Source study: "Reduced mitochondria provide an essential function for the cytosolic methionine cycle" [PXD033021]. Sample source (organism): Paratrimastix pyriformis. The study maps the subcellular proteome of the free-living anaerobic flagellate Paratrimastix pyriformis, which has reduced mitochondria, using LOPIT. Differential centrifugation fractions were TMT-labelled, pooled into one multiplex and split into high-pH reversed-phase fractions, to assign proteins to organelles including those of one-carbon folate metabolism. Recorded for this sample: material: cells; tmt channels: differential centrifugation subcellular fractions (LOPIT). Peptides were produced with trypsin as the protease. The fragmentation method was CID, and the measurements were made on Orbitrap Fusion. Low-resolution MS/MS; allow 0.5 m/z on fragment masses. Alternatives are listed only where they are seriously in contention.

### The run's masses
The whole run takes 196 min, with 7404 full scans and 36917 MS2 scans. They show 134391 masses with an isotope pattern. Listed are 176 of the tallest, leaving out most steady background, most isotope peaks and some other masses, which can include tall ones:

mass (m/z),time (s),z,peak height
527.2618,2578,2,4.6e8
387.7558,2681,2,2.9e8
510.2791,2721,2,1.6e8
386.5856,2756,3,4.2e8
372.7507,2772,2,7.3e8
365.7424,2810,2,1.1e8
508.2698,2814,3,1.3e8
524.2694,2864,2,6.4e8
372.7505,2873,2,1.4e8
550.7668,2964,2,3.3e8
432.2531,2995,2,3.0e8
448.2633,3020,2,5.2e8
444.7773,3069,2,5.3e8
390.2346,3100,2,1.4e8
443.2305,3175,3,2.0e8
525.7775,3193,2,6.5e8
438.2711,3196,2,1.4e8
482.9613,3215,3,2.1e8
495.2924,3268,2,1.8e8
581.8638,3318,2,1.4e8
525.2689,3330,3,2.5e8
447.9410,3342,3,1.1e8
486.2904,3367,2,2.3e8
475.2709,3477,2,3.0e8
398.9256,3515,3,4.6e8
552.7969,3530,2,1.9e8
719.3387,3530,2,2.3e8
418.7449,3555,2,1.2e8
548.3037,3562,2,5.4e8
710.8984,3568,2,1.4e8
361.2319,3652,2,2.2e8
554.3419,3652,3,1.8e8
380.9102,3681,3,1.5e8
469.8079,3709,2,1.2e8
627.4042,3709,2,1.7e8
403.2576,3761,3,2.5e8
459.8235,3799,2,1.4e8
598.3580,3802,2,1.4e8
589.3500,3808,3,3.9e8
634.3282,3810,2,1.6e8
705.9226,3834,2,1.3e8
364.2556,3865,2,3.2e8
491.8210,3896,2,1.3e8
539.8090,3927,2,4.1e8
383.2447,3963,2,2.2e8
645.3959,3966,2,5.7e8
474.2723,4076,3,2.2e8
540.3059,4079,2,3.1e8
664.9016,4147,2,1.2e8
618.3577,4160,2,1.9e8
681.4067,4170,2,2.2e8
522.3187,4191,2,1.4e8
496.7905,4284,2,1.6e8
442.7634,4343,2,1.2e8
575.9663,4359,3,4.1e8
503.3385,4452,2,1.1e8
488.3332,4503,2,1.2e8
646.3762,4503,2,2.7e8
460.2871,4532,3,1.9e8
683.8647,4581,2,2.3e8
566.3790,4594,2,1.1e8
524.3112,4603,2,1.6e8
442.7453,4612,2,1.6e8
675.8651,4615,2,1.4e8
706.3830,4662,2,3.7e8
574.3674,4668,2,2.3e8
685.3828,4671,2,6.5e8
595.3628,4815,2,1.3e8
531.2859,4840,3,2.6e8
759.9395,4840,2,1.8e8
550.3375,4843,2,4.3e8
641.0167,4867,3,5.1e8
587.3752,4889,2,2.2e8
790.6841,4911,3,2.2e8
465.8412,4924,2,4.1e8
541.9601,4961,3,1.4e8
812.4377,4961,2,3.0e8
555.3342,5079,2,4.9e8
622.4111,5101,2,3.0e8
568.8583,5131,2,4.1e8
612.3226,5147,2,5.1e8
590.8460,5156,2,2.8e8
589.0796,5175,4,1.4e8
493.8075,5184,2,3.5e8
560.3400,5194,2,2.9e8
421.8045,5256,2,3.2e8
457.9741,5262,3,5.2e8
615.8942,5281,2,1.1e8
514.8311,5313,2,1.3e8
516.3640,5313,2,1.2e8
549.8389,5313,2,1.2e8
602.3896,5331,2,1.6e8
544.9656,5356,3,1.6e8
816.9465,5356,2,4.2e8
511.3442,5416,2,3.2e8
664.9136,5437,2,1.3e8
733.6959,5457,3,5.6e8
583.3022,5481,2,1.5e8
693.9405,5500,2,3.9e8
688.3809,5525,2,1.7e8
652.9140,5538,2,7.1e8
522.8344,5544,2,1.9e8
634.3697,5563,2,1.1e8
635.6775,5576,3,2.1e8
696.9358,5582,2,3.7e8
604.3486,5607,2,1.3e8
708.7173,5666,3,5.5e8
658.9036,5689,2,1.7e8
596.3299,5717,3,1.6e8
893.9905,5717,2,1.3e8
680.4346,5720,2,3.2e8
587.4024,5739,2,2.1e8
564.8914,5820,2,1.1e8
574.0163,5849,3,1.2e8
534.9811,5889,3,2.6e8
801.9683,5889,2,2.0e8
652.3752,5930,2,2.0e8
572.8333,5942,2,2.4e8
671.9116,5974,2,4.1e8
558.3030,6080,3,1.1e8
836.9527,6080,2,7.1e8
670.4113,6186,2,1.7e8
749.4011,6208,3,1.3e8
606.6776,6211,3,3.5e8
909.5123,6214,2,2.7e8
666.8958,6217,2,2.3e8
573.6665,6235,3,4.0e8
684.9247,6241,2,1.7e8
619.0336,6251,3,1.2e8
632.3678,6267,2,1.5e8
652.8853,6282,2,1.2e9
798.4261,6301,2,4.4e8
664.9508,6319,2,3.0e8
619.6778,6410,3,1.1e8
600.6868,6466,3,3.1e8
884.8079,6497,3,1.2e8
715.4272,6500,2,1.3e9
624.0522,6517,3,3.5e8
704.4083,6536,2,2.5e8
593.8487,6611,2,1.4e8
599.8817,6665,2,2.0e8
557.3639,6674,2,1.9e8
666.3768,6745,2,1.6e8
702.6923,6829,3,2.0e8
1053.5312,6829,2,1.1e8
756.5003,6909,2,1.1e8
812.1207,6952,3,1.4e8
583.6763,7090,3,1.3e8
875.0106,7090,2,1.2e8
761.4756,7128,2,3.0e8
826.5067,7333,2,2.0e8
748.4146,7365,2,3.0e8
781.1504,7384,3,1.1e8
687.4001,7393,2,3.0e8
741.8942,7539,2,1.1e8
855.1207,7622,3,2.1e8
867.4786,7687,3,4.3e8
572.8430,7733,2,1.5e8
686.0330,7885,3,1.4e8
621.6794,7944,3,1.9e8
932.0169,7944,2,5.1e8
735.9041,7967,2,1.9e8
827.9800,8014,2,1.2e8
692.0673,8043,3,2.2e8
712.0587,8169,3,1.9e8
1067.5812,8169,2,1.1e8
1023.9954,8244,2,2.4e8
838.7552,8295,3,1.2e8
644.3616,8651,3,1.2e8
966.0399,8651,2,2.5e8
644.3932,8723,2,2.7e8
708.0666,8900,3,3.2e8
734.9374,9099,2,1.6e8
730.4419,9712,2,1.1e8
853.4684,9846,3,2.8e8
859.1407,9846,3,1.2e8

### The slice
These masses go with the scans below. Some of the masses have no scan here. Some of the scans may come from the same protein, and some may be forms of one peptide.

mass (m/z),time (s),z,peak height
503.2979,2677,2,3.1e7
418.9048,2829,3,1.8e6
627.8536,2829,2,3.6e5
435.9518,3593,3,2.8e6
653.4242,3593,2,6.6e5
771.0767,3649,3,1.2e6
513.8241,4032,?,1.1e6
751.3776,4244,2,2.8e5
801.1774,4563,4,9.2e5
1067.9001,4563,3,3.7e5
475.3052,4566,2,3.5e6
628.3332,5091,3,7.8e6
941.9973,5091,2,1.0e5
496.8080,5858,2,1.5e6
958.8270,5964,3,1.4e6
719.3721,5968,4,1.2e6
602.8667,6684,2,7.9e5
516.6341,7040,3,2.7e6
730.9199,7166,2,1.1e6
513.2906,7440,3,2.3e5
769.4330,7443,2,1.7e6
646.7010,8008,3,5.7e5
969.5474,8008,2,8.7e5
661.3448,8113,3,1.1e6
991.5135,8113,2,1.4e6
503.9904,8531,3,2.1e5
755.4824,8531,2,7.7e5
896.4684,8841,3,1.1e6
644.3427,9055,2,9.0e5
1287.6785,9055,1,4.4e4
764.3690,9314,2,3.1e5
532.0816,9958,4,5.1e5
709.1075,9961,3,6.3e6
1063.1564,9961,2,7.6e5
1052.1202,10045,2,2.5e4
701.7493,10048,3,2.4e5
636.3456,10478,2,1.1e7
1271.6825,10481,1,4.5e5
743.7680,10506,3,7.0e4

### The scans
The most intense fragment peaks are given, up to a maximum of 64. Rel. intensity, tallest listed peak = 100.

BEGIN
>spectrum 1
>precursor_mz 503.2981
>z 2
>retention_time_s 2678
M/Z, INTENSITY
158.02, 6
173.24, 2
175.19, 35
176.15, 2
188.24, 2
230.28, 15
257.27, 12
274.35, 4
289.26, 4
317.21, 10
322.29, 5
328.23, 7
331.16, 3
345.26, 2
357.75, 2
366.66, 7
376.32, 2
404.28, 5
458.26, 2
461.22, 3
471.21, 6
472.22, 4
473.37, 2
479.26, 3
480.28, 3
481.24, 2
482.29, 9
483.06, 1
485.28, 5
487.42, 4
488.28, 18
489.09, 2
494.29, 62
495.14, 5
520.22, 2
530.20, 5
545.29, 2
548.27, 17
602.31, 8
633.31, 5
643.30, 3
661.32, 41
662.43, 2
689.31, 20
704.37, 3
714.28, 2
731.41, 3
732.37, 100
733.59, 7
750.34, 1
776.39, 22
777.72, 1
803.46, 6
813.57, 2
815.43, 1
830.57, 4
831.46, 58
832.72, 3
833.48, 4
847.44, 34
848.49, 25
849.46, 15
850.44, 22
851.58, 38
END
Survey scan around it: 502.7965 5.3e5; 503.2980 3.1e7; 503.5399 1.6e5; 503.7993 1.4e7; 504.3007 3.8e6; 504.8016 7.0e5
Candidate: [+229.1629]-SSGSLAVR, probability 0.99
Source protein: V-type proton ATPase subunit C (PAPYR_2569, A0ABQ8USQ3)
Marked peaks: 732.37 is b6, 494.29 is parent-H2O²⁺, 831.46 is b7, 661.32 is b5, 175.19 is y1, 689.31 is y7, 548.27 is b4, 317.21 is b1, 602.31 is y6, 328.23 is y3-NH3, 158.02 is y1-NH3, 803.46 is a7, 404.28 is b2, 633.31 is a5, 530.20 is b4-H2O, 289.26 is a1, 643.30 is b5-H2O, 704.37 is a6, 461.22 is b3, 458.26 is y4, 662.43 is b5 iso1, 714.28 is b6-H2O, 545.29 is y5

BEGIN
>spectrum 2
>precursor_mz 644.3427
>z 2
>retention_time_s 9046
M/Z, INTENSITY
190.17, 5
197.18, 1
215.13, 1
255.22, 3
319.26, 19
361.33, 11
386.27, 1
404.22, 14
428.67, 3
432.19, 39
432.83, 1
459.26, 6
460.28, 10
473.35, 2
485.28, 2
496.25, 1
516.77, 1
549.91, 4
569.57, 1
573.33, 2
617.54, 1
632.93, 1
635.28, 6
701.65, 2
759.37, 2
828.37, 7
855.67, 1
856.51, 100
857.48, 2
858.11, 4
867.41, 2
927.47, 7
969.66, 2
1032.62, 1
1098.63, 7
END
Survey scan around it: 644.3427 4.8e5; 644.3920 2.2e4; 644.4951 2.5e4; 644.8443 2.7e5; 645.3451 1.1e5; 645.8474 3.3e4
Candidate: [+42.0106]-M[+15.9949]EIPWIVSVR, probability 0.99
Source protein: V-type proton ATPase subunit C (PAPYR_2569, A0ABQ8USQ3)
Marked peaks: 856.51 is y7, 432.19 is b3, 319.26 is b2, 404.22 is a3, 361.33 is y3, 460.28 is y4, 927.47 is b7, 828.37 is b6, 1098.63 is y9, 635.28 is parent-H2O²⁺, 190.17 is b1, 549.91 is y9²⁺, 428.67 is y7²⁺, 573.33 is y5, 857.48 is y7 iso1, 485.28 is y8²⁺

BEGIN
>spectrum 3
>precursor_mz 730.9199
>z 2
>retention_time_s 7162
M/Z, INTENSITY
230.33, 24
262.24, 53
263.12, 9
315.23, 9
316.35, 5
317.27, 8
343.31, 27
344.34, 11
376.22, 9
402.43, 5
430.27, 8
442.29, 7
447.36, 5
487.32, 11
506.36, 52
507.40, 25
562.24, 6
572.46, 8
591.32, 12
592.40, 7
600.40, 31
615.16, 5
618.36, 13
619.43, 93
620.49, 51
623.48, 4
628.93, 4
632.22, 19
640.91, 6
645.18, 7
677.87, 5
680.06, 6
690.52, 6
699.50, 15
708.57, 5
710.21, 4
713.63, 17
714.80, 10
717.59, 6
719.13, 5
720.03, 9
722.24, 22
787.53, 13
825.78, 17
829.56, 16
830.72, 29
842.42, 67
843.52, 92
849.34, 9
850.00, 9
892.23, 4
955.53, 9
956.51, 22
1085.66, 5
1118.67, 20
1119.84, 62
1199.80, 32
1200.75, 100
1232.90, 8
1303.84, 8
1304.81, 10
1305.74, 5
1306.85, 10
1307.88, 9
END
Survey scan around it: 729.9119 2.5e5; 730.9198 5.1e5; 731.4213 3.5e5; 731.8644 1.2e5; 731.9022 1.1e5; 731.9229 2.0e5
Candidate: [+229.1629]-IYIPLPSADSR, probability 0.99
Source protein: Katanin p60 ATPase-containing subunit A1 (KATNA1, A0ABQ8UK73)
Marked peaks: 619.43 is b3, 842.42 is y8, 262.24 is y2, 506.36 is b2, 1199.80 is b9, 343.31 is b1, 722.24 is parent-H2O²⁺, 1118.67 is y10, 632.22 is y6, 829.56 is b5, 699.50 is b4-NH3, 591.32 is a3, 315.23 is a1, 955.53 is y9, 430.27 is y4-H2O

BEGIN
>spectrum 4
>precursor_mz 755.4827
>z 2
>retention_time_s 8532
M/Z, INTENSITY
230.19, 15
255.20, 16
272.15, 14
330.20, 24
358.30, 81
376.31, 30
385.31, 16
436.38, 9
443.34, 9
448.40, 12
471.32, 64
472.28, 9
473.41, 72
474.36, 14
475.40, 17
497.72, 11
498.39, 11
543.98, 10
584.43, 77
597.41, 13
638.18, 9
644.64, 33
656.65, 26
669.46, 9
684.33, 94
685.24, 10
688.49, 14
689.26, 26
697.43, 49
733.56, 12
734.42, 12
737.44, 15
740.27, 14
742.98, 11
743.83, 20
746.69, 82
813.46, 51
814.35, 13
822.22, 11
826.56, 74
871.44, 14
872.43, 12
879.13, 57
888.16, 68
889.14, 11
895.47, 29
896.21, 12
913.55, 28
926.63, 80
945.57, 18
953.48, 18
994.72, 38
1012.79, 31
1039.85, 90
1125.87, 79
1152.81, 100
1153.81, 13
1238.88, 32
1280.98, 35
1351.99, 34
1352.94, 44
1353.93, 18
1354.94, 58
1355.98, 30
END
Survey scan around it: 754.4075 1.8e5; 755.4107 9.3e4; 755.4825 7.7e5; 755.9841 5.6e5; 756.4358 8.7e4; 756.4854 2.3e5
Candidate: [+229.1629]-QLLLESVLLPR, probability 0.99
Source protein: Katanin p60 ATPase-containing subunit A1 (KATNA1, A0ABQ8UK73)
Marked peaks: 1152.81 is y10, 684.33 is y6, 1039.85 is y9, 746.69 is parent-H2O²⁺, 358.30 is b1, 926.63 is y8, 1125.87 is b8, 584.43 is b3, 826.56 is b5, 471.32 is b2, 813.46 is y7, 697.43 is b4, 994.72 is b7-H2O, 1238.88 is b9, 1012.79 is b7, 895.47 is b6-H2O, 913.55 is b6, 330.20 is a1, 385.31 is y3, 255.20 is y2-NH3, 272.15 is y2, 597.41 is y5, 814.35 is y7 iso1, 1153.81 is y10 iso1, 498.39 is y4, 685.24 is y6 iso1, 443.34 is a2, 669.46 is a4, 472.28 is b2 iso1

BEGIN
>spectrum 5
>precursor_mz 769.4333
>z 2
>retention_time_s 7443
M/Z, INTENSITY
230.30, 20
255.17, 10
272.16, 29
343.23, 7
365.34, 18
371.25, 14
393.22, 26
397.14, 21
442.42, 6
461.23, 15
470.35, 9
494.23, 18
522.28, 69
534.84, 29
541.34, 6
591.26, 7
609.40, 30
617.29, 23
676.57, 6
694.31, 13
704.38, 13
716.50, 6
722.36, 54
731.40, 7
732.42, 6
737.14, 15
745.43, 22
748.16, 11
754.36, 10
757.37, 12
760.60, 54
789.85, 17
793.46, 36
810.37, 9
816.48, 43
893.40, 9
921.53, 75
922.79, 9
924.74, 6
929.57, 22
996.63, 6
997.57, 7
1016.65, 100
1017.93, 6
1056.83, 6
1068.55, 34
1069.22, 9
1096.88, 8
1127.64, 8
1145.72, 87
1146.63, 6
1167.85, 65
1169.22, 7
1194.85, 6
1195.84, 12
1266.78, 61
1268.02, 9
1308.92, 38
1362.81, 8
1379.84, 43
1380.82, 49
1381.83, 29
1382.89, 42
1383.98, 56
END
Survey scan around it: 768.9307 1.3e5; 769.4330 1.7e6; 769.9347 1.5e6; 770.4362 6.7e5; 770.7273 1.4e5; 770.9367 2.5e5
Candidate: [+229.1629]-YESLAQFVVPR, probability 0.99
Source protein: V-type proton ATPase subunit C (PAPYR_2569, A0ABQ8USQ3)
Marked peaks: 1016.65 is y9, 1145.72 is y10, 921.53 is b6, 522.28 is b2, 1266.78 is b9, 722.36 is b4, 760.60 is parent-H2O²⁺, 816.48 is y7, 793.46 is b5, 1068.55 is b7, 609.40 is b3, 272.16 is y2, 393.22 is b1, 617.29 is y5, 745.43 is y6, 929.57 is y8, 365.34 is a1, 494.23 is a2, 371.25 is y3, 694.31 is a4, 704.38 is b4-H2O, 255.17 is y2-NH3, 470.35 is y4, 1127.64 is y10-H2O, 591.26 is b3-H2O, 1146.63 is y10 iso1

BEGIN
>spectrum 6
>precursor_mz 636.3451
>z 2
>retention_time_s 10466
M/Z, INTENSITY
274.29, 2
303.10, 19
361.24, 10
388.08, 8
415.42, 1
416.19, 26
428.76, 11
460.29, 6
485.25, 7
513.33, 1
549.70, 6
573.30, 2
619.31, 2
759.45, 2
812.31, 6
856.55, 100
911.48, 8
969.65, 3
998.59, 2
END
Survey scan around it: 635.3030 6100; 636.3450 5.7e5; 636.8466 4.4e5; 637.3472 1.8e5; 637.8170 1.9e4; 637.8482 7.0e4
Relative to scan 2, this peptide measures about 16.00 Da lighter. Recurring here: scan 2's y3, y4, y5, y7, y7²⁺ and y9²⁺. Moved by the same mass: that scan's b2 to 303.10, b3 to 416.19, b6 to 812.31, b7 to 911.48.
Candidate: [+42.0106]-MEIPWIVSVR, probability 0.99
Source protein: V-type proton ATPase subunit C (PAPYR_2569, A0ABQ8USQ3)
Marked peaks: 856.55 is y7, 416.19 is b3, 303.10 is b2, 428.76 is y7²⁺, 361.24 is y3, 388.08 is a3, 911.48 is b7, 485.25 is a4, 549.70 is y9²⁺, 460.29 is y4, 812.31 is b6, 969.65 is y8, 573.30 is y5, 759.45 is y6, 998.59 is b8, 274.29 is y2, 513.33 is b4

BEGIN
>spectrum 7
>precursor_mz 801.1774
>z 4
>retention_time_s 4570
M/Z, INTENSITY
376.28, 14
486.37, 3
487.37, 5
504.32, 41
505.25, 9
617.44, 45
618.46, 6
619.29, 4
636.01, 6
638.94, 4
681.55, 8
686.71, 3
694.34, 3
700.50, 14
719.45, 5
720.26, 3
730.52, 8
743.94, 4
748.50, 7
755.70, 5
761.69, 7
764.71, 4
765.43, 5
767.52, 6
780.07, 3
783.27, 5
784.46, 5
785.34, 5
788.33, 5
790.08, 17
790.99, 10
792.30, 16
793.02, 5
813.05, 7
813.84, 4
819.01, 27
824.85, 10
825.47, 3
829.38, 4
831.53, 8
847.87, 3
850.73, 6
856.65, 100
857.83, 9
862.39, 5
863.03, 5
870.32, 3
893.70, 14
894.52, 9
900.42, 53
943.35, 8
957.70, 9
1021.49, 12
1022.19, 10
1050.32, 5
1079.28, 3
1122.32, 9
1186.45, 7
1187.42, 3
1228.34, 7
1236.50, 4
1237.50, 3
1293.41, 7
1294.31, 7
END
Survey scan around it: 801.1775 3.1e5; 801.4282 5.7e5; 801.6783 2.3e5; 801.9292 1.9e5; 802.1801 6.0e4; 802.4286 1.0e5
Candidate: [+229.1629]-EK[+229.1629]PAEEQEEEQQQGGSGATLIQK[+229.1629], probability 0.99
Source protein: DNA repair protein RAD51 homolog (PAPYR_4332, A0ABQ8UNL1)
Marked peaks: 856.65 is a4, 617.44 is y3, 504.32 is y2, 700.50 is b8²⁺ or y12-NH3²⁺, 376.28 is y1, 893.70 is b11²⁺, 1021.49 is b13²⁺ or y17-H2O²⁺, 957.70 is b12²⁺ or y16-H2O²⁺, 505.25 is y2 iso1, 1122.32 is b16²⁺, 730.52 is y4, 831.53 is y5, 618.46 is y3 iso1, 486.37 is y2-H2O

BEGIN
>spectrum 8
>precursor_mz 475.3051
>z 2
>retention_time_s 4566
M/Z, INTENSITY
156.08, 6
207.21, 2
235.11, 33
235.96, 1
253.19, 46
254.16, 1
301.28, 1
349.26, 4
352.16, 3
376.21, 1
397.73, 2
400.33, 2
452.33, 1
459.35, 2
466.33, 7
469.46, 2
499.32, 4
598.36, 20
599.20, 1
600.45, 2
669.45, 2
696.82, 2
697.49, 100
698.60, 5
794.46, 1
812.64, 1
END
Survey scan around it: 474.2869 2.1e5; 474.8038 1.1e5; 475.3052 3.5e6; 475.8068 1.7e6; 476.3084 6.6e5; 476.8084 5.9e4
Candidate: [+229.1629]-AVVVVPH, probability 0.99
Source protein: V-type proton ATPase subunit C (PAPYR_2569, A0ABQ8USQ3)
Marked peaks: 697.49 is b5, 253.19 is y2, 235.11 is y2-H2O, 598.36 is b4, 466.33 is parent-H2O²⁺, 156.08 is y1, 698.60 is b5 iso1, 499.32 is b3, 352.16 is y3, 400.33 is b2, 599.20 is b4 iso1

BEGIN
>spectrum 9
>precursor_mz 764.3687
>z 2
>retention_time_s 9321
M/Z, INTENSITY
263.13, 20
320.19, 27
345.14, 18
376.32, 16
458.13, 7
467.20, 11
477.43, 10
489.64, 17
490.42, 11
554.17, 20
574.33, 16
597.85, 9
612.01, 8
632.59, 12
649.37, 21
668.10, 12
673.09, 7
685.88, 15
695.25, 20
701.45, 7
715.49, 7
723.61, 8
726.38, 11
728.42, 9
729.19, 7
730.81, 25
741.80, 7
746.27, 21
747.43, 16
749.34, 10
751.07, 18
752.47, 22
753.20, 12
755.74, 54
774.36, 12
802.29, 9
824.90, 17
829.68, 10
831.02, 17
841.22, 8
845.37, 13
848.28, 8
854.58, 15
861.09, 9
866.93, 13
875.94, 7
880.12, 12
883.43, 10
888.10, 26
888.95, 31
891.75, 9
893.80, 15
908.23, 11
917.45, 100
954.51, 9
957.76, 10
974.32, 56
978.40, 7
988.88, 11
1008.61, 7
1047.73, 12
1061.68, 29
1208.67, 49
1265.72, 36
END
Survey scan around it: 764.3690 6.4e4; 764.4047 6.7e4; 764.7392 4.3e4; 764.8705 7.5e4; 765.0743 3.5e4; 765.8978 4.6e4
Candidate: [+229.1629]-WTADAAESFGPF, probability 0.99
Source protein: GYF domain-containing protein (PAPYR_3876, A0ABQ8ULS8)
Marked peaks: 974.32 is b7, 755.74 is parent-H2O²⁺, 1208.67 is b9, 1265.72 is b10, 1061.68 is b8, 320.19 is y3, 746.27 is a5, 554.17 is y5, 263.13 is y2, 845.37 is b6, 774.36 is b5, 467.20 is y4

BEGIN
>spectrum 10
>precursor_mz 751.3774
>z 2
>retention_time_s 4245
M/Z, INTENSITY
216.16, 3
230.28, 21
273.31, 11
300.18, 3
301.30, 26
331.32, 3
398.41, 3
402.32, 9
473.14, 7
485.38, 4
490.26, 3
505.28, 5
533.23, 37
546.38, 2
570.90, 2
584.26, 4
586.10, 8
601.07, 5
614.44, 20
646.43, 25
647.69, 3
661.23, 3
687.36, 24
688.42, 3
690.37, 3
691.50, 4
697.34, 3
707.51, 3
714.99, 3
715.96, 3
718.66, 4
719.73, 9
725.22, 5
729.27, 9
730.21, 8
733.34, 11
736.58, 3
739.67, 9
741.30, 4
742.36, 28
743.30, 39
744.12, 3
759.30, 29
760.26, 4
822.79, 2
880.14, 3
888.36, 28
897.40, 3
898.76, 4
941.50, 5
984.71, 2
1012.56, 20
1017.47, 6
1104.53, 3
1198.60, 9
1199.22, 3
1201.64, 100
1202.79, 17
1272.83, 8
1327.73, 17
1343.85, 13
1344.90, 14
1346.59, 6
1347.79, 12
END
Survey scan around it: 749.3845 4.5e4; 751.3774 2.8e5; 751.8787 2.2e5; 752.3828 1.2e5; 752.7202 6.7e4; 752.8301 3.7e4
Candidate: [+229.1629]-APSEEPTAWER, probability 0.99
Source protein: Katanin p60 ATPase-containing subunit A1 (KATNA1, A0ABQ8UK73)
Marked peaks: 1201.64 is y10, 759.30 is y6, 888.36 is y7, 301.30 is b1, 614.44 is b4, 1012.56 is b8, 1202.79 is y10 iso1, 1327.73 is b10, 273.31 is a1, 1198.60 is b9, 1017.47 is y8, 941.50 is b7, 760.26 is y6 iso1, 485.38 is b3, 1104.53 is y9, 490.26 is y3, 398.41 is b2

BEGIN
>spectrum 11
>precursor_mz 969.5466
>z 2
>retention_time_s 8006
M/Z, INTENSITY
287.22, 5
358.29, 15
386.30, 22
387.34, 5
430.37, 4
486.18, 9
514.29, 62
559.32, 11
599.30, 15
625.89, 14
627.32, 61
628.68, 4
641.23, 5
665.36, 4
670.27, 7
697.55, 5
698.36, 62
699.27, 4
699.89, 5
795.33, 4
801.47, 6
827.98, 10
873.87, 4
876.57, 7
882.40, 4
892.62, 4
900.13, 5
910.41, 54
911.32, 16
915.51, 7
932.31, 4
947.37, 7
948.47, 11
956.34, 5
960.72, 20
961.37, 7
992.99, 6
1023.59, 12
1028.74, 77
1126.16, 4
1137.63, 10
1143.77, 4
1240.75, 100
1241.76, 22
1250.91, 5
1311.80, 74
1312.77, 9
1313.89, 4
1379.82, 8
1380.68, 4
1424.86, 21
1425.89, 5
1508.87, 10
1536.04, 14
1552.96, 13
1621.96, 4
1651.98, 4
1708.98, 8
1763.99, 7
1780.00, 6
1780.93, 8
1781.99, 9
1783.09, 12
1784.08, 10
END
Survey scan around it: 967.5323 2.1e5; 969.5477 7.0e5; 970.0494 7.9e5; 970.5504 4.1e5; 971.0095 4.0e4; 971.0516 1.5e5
Candidate: [+229.1629]-GVQIAPDINLEELAAR, probability 0.99
Source protein: Katanin p60 ATPase-containing subunit A1 (KATNA1, A0ABQ8UK73)
Marked peaks: 1240.75 is y11, 1028.74 is y9, 1311.80 is y12, 514.29 is b3, 698.36 is b5, 627.32 is b4, 910.41 is b7, 386.30 is b2, 1241.76 is y11 iso1, 1424.86 is y13, 960.72 is parent-H2O²⁺, 911.32 is b7 iso1, 599.30 is a4, 358.29 is a2, 1552.96 is y14, 1023.59 is b8, 559.32 is y5, 1137.63 is b9, 1508.87 is b12, 486.18 is a3, 1312.77 is y12 iso1, 1379.82 is b11, 1763.99 is b15, 915.51 is y8, 801.47 is y7, 1250.91 is b10, 387.34 is b2 iso1, 1425.89 is y13 iso1, 287.22 is b1, 795.33 is b6, 430.37 is y4, 882.40 is a7, 1143.77 is y10, 1380.68 is b11 iso1, 1651.98 is y15, 699.27 is b5 iso1, 892.62 is b7-H2O, 1621.96 is b13

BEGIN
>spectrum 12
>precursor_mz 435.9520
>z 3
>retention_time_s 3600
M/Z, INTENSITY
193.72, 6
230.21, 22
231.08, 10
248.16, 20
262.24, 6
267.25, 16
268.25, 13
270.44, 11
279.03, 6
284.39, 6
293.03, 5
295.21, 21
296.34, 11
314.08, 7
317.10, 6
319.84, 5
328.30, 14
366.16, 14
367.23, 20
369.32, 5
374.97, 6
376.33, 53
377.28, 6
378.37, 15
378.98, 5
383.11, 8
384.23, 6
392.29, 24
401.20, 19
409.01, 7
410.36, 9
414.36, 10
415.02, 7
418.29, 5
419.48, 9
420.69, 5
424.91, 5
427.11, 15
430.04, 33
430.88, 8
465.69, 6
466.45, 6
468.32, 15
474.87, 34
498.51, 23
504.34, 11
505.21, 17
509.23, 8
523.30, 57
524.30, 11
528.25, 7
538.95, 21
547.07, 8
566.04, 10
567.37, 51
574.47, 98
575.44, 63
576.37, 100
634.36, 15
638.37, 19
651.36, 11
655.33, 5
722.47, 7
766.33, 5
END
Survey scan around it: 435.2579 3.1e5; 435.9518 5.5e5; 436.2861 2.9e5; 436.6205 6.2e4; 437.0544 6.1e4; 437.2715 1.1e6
Candidate: [+229.1629]-RVVAQFK[+229.1629], probability 0.98
Source protein: V-type proton ATPase subunit C (PAPYR_2569, A0ABQ8USQ3)
Marked peaks: 523.30 is y2, 376.33 is y1, 567.37 is b3-NH3, 430.04 is parent-H2O³⁺, 392.29 is b5²⁺, 468.32 is b2-NH3, 634.36 is y3-NH3, 328.30 is b4²⁺, 651.36 is y3, 524.30 is y2 iso1, 722.47 is y4, 377.28 is y1 iso1, 655.33 is b4

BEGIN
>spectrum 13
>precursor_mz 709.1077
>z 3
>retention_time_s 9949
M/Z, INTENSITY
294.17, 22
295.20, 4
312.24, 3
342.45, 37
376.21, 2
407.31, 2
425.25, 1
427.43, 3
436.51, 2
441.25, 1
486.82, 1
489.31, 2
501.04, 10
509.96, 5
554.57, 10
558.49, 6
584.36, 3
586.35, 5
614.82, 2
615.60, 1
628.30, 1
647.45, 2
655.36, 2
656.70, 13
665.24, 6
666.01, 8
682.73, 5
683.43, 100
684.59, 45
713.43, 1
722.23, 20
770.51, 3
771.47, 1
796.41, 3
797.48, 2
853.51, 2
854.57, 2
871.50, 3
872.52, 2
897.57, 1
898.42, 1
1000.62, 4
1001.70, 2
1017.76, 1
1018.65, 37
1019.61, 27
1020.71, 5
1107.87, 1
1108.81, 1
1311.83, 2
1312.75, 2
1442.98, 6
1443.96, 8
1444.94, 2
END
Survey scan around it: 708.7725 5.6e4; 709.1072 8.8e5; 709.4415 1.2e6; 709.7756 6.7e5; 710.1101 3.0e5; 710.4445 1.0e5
Candidate: [+229.1629]-IAGLADTFPITLPPLK[+229.1629], probability 0.99
Source protein: V-type proton ATPase subunit C (PAPYR_2569, A0ABQ8USQ3)
Marked peaks: 683.43 is y4, 684.59 is y4 iso1, 342.45 is y4²⁺, 1018.65 is b8, 1019.61 is b8 iso1, 294.17 is y3²⁺, 722.23 is b12²⁺, 656.70 is b11-H2O²⁺, 501.04 is b8-H2O²⁺, 554.57 is y8²⁺, 1442.98 is b12, 558.49 is b9²⁺, 586.35 is y3, 509.96 is b8²⁺, 1000.62 is b8-H2O, 871.50 is b7, 584.36 is b4, 796.41 is y5, 853.51 is b7-H2O, 872.52 is b7 iso1, 1001.70 is b8-H2O iso1

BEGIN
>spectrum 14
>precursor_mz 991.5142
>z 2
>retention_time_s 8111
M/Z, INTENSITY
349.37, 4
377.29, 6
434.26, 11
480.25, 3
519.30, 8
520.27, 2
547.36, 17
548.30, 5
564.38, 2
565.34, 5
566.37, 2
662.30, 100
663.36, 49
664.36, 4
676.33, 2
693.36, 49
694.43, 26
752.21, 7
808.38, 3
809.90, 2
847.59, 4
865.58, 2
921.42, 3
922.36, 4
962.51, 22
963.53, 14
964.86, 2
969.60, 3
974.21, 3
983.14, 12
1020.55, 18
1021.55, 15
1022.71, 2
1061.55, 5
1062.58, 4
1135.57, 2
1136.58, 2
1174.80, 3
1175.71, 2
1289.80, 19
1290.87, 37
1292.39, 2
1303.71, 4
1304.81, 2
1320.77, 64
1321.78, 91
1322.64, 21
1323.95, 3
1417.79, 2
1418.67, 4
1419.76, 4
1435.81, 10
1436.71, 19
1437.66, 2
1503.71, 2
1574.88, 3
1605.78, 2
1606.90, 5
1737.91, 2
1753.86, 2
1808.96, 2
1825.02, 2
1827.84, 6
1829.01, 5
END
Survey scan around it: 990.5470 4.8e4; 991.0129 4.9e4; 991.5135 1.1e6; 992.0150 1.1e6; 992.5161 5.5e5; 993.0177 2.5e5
Candidate: [+229.1629]-FGLN[+0.9840]GQDVLDNVAYAR, probability 0.99
Source protein: DNA repair protein RAD51 homolog (PAPYR_4332, A0ABQ8UNL1)
Marked peaks: 662.30 is b4, 1320.77 is y12, 693.36 is y6, 663.36 is b4 iso1, 694.43 is y6 iso1, 962.51 is b7, 1289.80 is b10, 1020.55 is y9, 547.36 is b3, 1021.55 is y9 iso1, 963.53 is b7 iso1, 434.26 is b2, 1435.81 is y13, 519.30 is a3, 377.29 is b1, 548.30 is b3 iso1, 1061.55 is b8, 1418.67 is y13-NH3, 1303.71 is y12-NH3, 847.59 is b6, 349.37 is a1, 1419.76 is y13-NH3 iso1, 921.42 is y8, 808.38 is y7, 480.25 is y4, 676.33 is y6-NH3, 1605.78 is y15, 1417.79 is y13-H2O, 1135.57 is y10, 1304.81 is y12-NH3 iso1

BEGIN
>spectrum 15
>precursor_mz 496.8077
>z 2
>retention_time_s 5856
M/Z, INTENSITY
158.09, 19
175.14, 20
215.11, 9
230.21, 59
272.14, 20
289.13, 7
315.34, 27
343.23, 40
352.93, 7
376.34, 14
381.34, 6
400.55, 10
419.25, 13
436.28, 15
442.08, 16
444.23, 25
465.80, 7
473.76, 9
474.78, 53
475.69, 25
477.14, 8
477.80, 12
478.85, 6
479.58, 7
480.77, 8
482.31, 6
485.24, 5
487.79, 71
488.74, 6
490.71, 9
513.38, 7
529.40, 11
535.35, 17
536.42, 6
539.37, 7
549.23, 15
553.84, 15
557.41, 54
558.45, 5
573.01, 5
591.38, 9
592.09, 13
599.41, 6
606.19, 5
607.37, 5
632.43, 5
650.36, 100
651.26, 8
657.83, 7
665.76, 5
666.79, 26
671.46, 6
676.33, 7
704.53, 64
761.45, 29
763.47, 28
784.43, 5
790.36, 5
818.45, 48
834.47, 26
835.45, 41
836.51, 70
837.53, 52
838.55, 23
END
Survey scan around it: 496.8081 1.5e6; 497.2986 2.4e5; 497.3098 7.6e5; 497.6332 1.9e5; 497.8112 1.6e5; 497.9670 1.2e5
Candidate: [+229.1629]-ITLFGGR, probability 0.99
Source protein: Serine/threonine-protein phosphatase (PAPYR_4344, A0ABQ8UK64)
Marked peaks: 650.36 is y6, 487.79 is parent-H2O²⁺, 704.53 is b4, 557.41 is b3, 818.45 is b6, 343.23 is b1, 761.45 is b5, 315.34 is a1, 444.23 is b2, 175.14 is y1, 272.14 is y3-NH3, 158.09 is y1-NH3, 436.28 is y4, 549.23 is y5, 419.25 is y4-NH3, 529.40 is a3, 215.11 is y2-NH3, 651.26 is y6 iso1, 539.37 is b3-H2O, 289.13 is y3, 632.43 is y6-H2O, 558.45 is b3 iso1

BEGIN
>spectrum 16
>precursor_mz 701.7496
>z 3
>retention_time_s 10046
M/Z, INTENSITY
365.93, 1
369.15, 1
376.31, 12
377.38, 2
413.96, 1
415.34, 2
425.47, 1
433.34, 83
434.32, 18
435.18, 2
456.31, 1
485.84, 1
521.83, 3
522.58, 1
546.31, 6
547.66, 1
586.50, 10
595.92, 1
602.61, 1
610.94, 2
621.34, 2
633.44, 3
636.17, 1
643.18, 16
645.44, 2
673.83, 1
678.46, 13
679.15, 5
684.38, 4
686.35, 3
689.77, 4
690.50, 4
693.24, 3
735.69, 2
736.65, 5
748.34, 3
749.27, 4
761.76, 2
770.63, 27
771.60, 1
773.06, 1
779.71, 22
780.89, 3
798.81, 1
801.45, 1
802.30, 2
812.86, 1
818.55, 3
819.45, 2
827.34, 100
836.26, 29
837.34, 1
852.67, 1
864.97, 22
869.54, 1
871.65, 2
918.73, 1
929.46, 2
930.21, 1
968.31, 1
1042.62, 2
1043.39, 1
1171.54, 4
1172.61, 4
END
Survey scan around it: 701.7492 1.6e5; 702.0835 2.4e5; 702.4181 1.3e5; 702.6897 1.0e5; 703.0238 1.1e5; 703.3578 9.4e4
Candidate: [+229.1629]-VGTLN[+0.9840]TLLEIADSLGK[+229.1629], probability 0.90
Source protein: V-type proton ATPase subunit C (PAPYR_2569, A0ABQ8USQ3)
Marked peaks: 827.34 is b14-H2O²⁺, 433.34 is y2, 836.26 is b14²⁺, 770.63 is b13-H2O²⁺, 864.97 is b15²⁺, 779.71 is b13²⁺, 434.32 is y2 iso1, 643.18 is b10²⁺, 678.46 is b11²⁺, 376.31 is y1, 586.50 is b9²⁺, 546.31 is y3, 1171.54 is b9, 748.34 is y5, 633.44 is y4, 521.83 is b8²⁺, 929.46 is b7, 1042.62 is b8, 377.38 is y1 iso1

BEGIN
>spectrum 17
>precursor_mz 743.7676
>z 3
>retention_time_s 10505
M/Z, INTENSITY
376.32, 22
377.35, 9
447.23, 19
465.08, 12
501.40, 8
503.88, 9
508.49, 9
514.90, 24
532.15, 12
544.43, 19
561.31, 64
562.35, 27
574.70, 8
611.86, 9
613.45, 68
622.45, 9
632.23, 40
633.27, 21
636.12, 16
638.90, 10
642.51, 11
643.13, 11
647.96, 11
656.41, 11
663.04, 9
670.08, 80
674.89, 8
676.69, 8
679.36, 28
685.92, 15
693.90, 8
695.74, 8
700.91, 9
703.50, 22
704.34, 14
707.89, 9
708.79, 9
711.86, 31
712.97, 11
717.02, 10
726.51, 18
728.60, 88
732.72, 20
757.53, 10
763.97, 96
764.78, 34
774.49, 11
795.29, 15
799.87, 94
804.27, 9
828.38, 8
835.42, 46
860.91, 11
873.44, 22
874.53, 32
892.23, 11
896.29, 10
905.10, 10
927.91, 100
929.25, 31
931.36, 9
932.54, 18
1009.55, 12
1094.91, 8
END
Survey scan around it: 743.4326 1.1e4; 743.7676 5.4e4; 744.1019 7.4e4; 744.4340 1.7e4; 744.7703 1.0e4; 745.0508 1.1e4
Candidate: [+229.1629]-IGSLEEAVQSIVAAANAK[+229.1629], probability 0.99
Source protein: TRAF-type domain-containing protein (PAPYR_632, A0ABQ8UVN3)
Marked peaks: 927.91 is b17²⁺, 763.97 is b13²⁺, 799.87 is b14²⁺, 728.60 is b12²⁺, 670.08 is b11-H2O²⁺, 613.45 is b10-H2O²⁺, 561.31 is y3, 835.42 is b15²⁺, 632.23 is y4, 929.25 is b7, 562.35 is y3 iso1, 873.44 is y7, 376.32 is y1, 703.50 is y5, 633.27 is y4 iso1, 447.23 is y2, 774.49 is y6, 892.23 is b16²⁺, 622.45 is b10²⁺

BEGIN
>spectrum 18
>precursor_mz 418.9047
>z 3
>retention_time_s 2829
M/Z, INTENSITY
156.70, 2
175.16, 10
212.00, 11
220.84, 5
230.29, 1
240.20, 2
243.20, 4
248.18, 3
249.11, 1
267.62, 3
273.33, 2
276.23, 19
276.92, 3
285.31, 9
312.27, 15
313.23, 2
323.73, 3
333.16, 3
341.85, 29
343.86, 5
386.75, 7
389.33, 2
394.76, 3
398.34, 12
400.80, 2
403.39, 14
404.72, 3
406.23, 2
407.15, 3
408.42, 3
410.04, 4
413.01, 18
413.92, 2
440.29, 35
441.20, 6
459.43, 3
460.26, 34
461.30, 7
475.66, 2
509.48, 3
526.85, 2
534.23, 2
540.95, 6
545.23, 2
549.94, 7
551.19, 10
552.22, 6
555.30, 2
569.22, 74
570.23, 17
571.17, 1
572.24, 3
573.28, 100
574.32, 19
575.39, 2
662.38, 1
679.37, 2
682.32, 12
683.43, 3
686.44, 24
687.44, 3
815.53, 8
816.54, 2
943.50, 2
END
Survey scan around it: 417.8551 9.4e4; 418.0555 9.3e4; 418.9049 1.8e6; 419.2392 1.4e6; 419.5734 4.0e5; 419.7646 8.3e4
Candidate: [+229.1629]-TEIIEQHR, probability 0.99
Source protein: Dynein regulatory complex subunit 2 (PAPYR_6326, A0ABQ8UK17)
Marked peaks: 573.28 is b3, 569.22 is y4, 440.29 is y3, 460.26 is b2, 341.85 is y5²⁺, 686.44 is b4, 574.32 is b3 iso1, 276.23 is y4-H2O²⁺, 413.01 is parent-H2O³⁺, 570.23 is y4 iso1, 312.27 is y2, 682.32 is y5, 398.34 is y6²⁺, 175.16 is y1, 285.31 is y4²⁺, 815.53 is b5, 461.30 is b2 iso1, 441.20 is y3 iso1, 540.95 is b7²⁺, 343.86 is b4²⁺, 687.44 is b4 iso1, 408.42 is b5²⁺, 683.43 is y5 iso1, 943.50 is b6, 816.54 is b5 iso1

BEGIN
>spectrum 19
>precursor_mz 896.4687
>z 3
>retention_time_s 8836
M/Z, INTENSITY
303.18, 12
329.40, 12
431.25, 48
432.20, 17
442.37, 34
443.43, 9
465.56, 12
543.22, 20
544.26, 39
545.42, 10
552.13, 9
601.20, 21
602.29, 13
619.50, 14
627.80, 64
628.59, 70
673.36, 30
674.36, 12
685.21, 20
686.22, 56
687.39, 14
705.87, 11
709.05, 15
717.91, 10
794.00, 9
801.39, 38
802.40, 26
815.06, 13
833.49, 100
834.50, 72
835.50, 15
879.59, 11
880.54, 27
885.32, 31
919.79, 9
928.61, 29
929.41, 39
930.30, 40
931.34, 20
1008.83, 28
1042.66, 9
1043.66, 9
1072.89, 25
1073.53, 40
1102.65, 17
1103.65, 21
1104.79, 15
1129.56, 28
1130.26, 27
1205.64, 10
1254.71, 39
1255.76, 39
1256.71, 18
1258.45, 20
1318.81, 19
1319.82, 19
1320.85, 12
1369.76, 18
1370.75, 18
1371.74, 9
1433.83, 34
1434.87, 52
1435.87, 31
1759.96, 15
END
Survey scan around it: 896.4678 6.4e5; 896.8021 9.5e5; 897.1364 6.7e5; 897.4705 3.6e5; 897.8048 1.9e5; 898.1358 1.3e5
Candidate: [+229.1629]-VLPFFPTASEDPDIQQEIQQR, probability 0.99
Source protein: Dynein regulatory complex subunit 2 (PAPYR_6326, A0ABQ8UK17)
Marked peaks: 833.49 is b5, 627.80 is y10²⁺, 431.25 is y3, 1254.71 is y10, 544.26 is y4, 1255.76 is y10 iso1, 929.41 is y7, 801.39 is y6, 442.37 is b2, 1433.83 is b11, 673.36 is y5, 1129.56 is b18²⁺, 1072.89 is b17²⁺, 685.21 is y11²⁺, 1318.81 is b10, 1319.82 is b10 iso1, 1370.75 is y11 iso1, 1369.76 is y11, 1102.65 is b8, 432.20 is y3 iso1, 303.18 is y2, 674.36 is y5 iso1, 879.59 is y15²⁺, 545.42 is y4 iso1, 443.43 is b2 iso1, 1042.66 is y8

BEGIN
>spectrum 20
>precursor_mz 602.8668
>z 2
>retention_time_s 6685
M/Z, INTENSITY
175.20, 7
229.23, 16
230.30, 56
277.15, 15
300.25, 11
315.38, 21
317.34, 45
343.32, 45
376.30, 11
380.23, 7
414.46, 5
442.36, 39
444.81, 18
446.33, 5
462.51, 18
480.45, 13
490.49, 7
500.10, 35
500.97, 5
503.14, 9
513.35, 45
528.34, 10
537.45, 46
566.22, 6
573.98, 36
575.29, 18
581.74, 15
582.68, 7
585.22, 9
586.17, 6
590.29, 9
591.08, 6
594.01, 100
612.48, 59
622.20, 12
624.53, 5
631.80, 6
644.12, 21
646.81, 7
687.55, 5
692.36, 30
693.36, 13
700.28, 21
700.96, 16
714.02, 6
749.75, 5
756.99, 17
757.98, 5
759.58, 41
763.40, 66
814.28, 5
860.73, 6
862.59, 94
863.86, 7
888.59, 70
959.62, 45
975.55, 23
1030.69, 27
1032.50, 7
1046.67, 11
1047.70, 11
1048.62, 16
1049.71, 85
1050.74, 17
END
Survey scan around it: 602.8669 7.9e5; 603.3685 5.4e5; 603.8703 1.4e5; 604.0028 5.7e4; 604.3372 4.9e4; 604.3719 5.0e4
Candidate: [+229.1629]-LVAVFEAAR, probability 0.99
Source protein: GYF domain-containing protein (PAPYR_3876, A0ABQ8ULS8)
Marked peaks: 594.01 is parent-H2O²⁺, 862.59 is y8, 888.59 is b6, 763.40 is y7, 612.48 is b4, 959.62 is b7, 513.35 is b3, 343.32 is b1, 317.34 is y3, 759.58 is b5, 442.36 is b2, 692.36 is y6, 1030.69 is b8, 315.38 is a1, 575.29 is y5-H2O, 229.23 is y2-NH3, 693.36 is y6 iso1, 300.25 is y3-NH3, 175.20 is y1, 414.46 is a2, 446.33 is y4

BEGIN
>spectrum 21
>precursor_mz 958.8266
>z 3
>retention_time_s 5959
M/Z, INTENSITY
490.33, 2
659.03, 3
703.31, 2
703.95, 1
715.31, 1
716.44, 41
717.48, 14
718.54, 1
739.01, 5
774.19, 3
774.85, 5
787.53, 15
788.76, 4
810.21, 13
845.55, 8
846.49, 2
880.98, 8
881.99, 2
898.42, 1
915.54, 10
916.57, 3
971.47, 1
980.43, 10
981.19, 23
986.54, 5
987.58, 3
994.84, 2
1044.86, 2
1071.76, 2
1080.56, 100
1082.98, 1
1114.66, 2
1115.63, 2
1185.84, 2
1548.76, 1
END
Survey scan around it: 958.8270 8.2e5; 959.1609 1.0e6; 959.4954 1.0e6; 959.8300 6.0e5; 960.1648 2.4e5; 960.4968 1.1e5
Candidate: [+229.1629]-EYSAEAGGPATAAAAAAAQAQAPEGGK[+229.1629], probability 0.90
Source protein: V-type proton ATPase subunit C (PAPYR_2569, A0ABQ8USQ3)
Marked peaks: 716.44 is y5, 787.53 is y6, 717.48 is y5 iso1, 810.21 is b16²⁺, 980.43 is b20²⁺, 915.54 is y7, 845.55 is b17²⁺, 880.98 is b18²⁺, 739.01 is b14²⁺, 774.85 is b15²⁺, 986.54 is y8, 916.57 is y7 iso1, 987.58 is y8 iso1, 1114.66 is y9, 1185.84 is y10, 1115.63 is y9 iso1, 490.33 is y3

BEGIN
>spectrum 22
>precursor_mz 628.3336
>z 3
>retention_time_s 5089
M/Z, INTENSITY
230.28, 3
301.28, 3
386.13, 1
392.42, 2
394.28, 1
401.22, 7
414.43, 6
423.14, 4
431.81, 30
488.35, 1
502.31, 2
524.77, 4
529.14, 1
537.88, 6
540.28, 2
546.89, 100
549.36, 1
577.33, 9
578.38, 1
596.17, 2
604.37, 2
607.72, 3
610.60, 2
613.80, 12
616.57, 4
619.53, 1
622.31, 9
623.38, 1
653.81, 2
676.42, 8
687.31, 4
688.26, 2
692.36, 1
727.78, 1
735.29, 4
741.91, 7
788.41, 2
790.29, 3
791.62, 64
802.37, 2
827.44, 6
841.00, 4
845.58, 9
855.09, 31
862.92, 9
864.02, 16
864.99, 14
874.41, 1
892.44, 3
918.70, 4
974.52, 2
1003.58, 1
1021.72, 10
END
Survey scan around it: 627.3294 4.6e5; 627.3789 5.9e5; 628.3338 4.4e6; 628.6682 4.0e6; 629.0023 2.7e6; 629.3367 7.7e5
Candidate: [+229.1629]-ALYVDTEGTFRPER, probability 0.99
Source protein: DNA repair protein RAD51 homolog (PAPYR_4332, A0ABQ8UNL1)
Marked peaks: 546.89 is y9²⁺, 791.62 is b5, 855.09 is b13²⁺, 431.81 is y7²⁺, 1021.72 is b7, 845.58 is y7-NH3, 577.33 is b3, 676.42 is b4, 741.91 is b11²⁺, 401.22 is y3, 414.43 is b2, 537.88 is y9-H2O²⁺, 301.28 is b1, 892.44 is b6, 604.37 is y10²⁺, 578.38 is b3 iso1

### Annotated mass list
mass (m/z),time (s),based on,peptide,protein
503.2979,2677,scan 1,[+229.1629]-SSGSLAVR,V-type proton ATPase subunit C (A0ABQ8USQ3)
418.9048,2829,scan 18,[+229.1629]-TEIIEQHR,Dynein regulatory complex subunit 2 (A0ABQ8UK17)
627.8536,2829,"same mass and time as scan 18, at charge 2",[+229.1629]-TEIIEQHR,Dynein regulatory complex subunit 2 (A0ABQ8UK17)
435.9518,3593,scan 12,[+229.1629]-RVVAQFK[+229.1629],V-type proton ATPase subunit C (A0ABQ8USQ3)
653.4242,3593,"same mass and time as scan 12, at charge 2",[+229.1629]-RVVAQFK[+229.1629],V-type proton ATPase subunit C (A0ABQ8USQ3)
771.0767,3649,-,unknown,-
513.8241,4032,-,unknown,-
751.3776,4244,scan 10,[+229.1629]-APSEEPTAWER,KATNA1
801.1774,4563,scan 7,[+229.1629]-EK[+229.1629]PAEEQEEEQQQGGSGATLIQK[+229.1629],DNA repair protein RAD51 homolog (A0ABQ8UNL1)
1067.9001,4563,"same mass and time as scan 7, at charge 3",[+229.1629]-EK[+229.1629]PAEEQEEEQQQGGSGATLIQK[+229.1629],DNA repair protein RAD51 homolog (A0ABQ8UNL1)
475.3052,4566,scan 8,[+229.1629]-AVVVVPH,V-type proton ATPase subunit C (A0ABQ8USQ3)
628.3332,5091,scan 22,[+229.1629]-ALYVDTEGTFRPER,DNA repair protein RAD51 homolog (A0ABQ8UNL1)
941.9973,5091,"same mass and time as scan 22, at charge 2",[+229.1629]-ALYVDTEGTFRPER,DNA repair protein RAD51 homolog (A0ABQ8UNL1)
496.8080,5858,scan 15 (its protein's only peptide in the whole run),[+229.1629]-ITLFGGR,Serine/threonine-protein phosphatase (A0ABQ8UK64) (rests on one peptide)
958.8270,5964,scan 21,[+229.1629]-EYSAEAGGPATAAAAAAAQAQAPEGGK[+229.1629],V-type proton ATPase subunit C (A0ABQ8USQ3)
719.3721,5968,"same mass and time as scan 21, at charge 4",[+229.1629]-EYSAEAGGPATAAAAAAAQAQAPEGGK[+229.1629],V-type proton ATPase subunit C (A0ABQ8USQ3)
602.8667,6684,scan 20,[+229.1629]-LVAVFEAAR,GYF domain-containing protein (A0ABQ8ULS8)
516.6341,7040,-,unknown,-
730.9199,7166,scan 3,[+229.1629]-IYIPLPSADSR,KATNA1
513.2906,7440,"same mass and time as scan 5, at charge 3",[+229.1629]-YESLAQFVVPR,V-type proton ATPase subunit C (A0ABQ8USQ3)
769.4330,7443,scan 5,[+229.1629]-YESLAQFVVPR,V-type proton ATPase subunit C (A0ABQ8USQ3)
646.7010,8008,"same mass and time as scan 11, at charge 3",[+229.1629]-GVQIAPDINLEELAAR,KATNA1
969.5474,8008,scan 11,[+229.1629]-GVQIAPDINLEELAAR,KATNA1
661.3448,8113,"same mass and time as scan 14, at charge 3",[+229.1629]-FGLN[+0.9840]GQDVLDNVAYAR,DNA repair protein RAD51 homolog (A0ABQ8UNL1)
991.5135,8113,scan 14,[+229.1629]-FGLN[+0.9840]GQDVLDNVAYAR,DNA repair protein RAD51 homolog (A0ABQ8UNL1)
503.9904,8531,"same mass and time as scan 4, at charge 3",[+229.1629]-QLLLESVLLPR,KATNA1
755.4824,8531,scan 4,[+229.1629]-QLLLESVLLPR,KATNA1
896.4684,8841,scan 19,[+229.1629]-VLPFFPTASEDPDIQQEIQQR,Dynein regulatory complex subunit 2 (A0ABQ8UK17)
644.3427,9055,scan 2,[+42.0106]-M[+15.9949]EIPWIVSVR,V-type proton ATPase subunit C (A0ABQ8USQ3)
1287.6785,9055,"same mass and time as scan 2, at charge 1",[+42.0106]-M[+15.9949]EIPWIVSVR,V-type proton ATPase subunit C (A0ABQ8USQ3)
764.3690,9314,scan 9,[+229.1629]-WTADAAESFGPF,GYF domain-containing protein (A0ABQ8ULS8)
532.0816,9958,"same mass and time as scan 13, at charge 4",[+229.1629]-IAGLADTFPITLPPLK[+229.1629],V-type proton ATPase subunit C (A0ABQ8USQ3)
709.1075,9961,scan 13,[+229.1629]-IAGLADTFPITLPPLK[+229.1629],V-type proton ATPase subunit C (A0ABQ8USQ3)
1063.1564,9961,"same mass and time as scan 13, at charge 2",[+229.1629]-IAGLADTFPITLPPLK[+229.1629],V-type proton ATPase subunit C (A0ABQ8USQ3)
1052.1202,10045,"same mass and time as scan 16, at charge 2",[+229.1629]-VGTLN[+0.9840]TLLEIADSLGK[+229.1629],V-type proton ATPase subunit C (A0ABQ8USQ3)
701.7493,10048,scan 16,[+229.1629]-VGTLN[+0.9840]TLLEIADSLGK[+229.1629],V-type proton ATPase subunit C (A0ABQ8USQ3)
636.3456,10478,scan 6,[+42.0106]-MEIPWIVSVR,V-type proton ATPase subunit C (A0ABQ8USQ3)
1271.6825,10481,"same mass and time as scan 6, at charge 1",[+42.0106]-MEIPWIVSVR,V-type proton ATPase subunit C (A0ABQ8USQ3)
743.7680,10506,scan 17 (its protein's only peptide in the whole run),[+229.1629]-IGSLEEAVQSIVAAANAK[+229.1629],TRAF-type domain-containing protein (A0ABQ8UVN3) (rests on one peptide)

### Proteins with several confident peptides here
- Scans 1, 2, 5, 6, 8, 12, 13, 16 and 21: 8 peptides of V-type proton ATPase subunit C (PAPYR_2569, A0ABQ8USQ3). These scans cover residues 1-10, 26-57, 150-157, 193-203, 224-230, 310-316 and 330-356 of its 385 residues.
- Scans 3, 4, 10 and 11: 4 peptides of Katanin p60 ATPase-containing subunit A1 (KATNA1, A0ABQ8UK73). These scans cover residues 151-161, 277-287, 429-439 and 449-464 of its 570 residues.
- Scans 7, 14 and 22: 3 peptides of DNA repair protein RAD51 homolog (PAPYR_4332, A0ABQ8UNL1). These scans cover residues 41-63, 193-206 and 214-229 of its 375 residues.
- Scans 9 and 20: 2 peptides of GYF domain-containing protein (PAPYR_3876, A0ABQ8ULS8). These scans cover residues 419-427 and 464-475 of its 534 residues.
- Scans 18 and 19: 2 peptides of Dynein regulatory complex subunit 2 (PAPYR_6326, A0ABQ8UK17). These scans cover residues 156-163 and 361-381 of its 463 residues.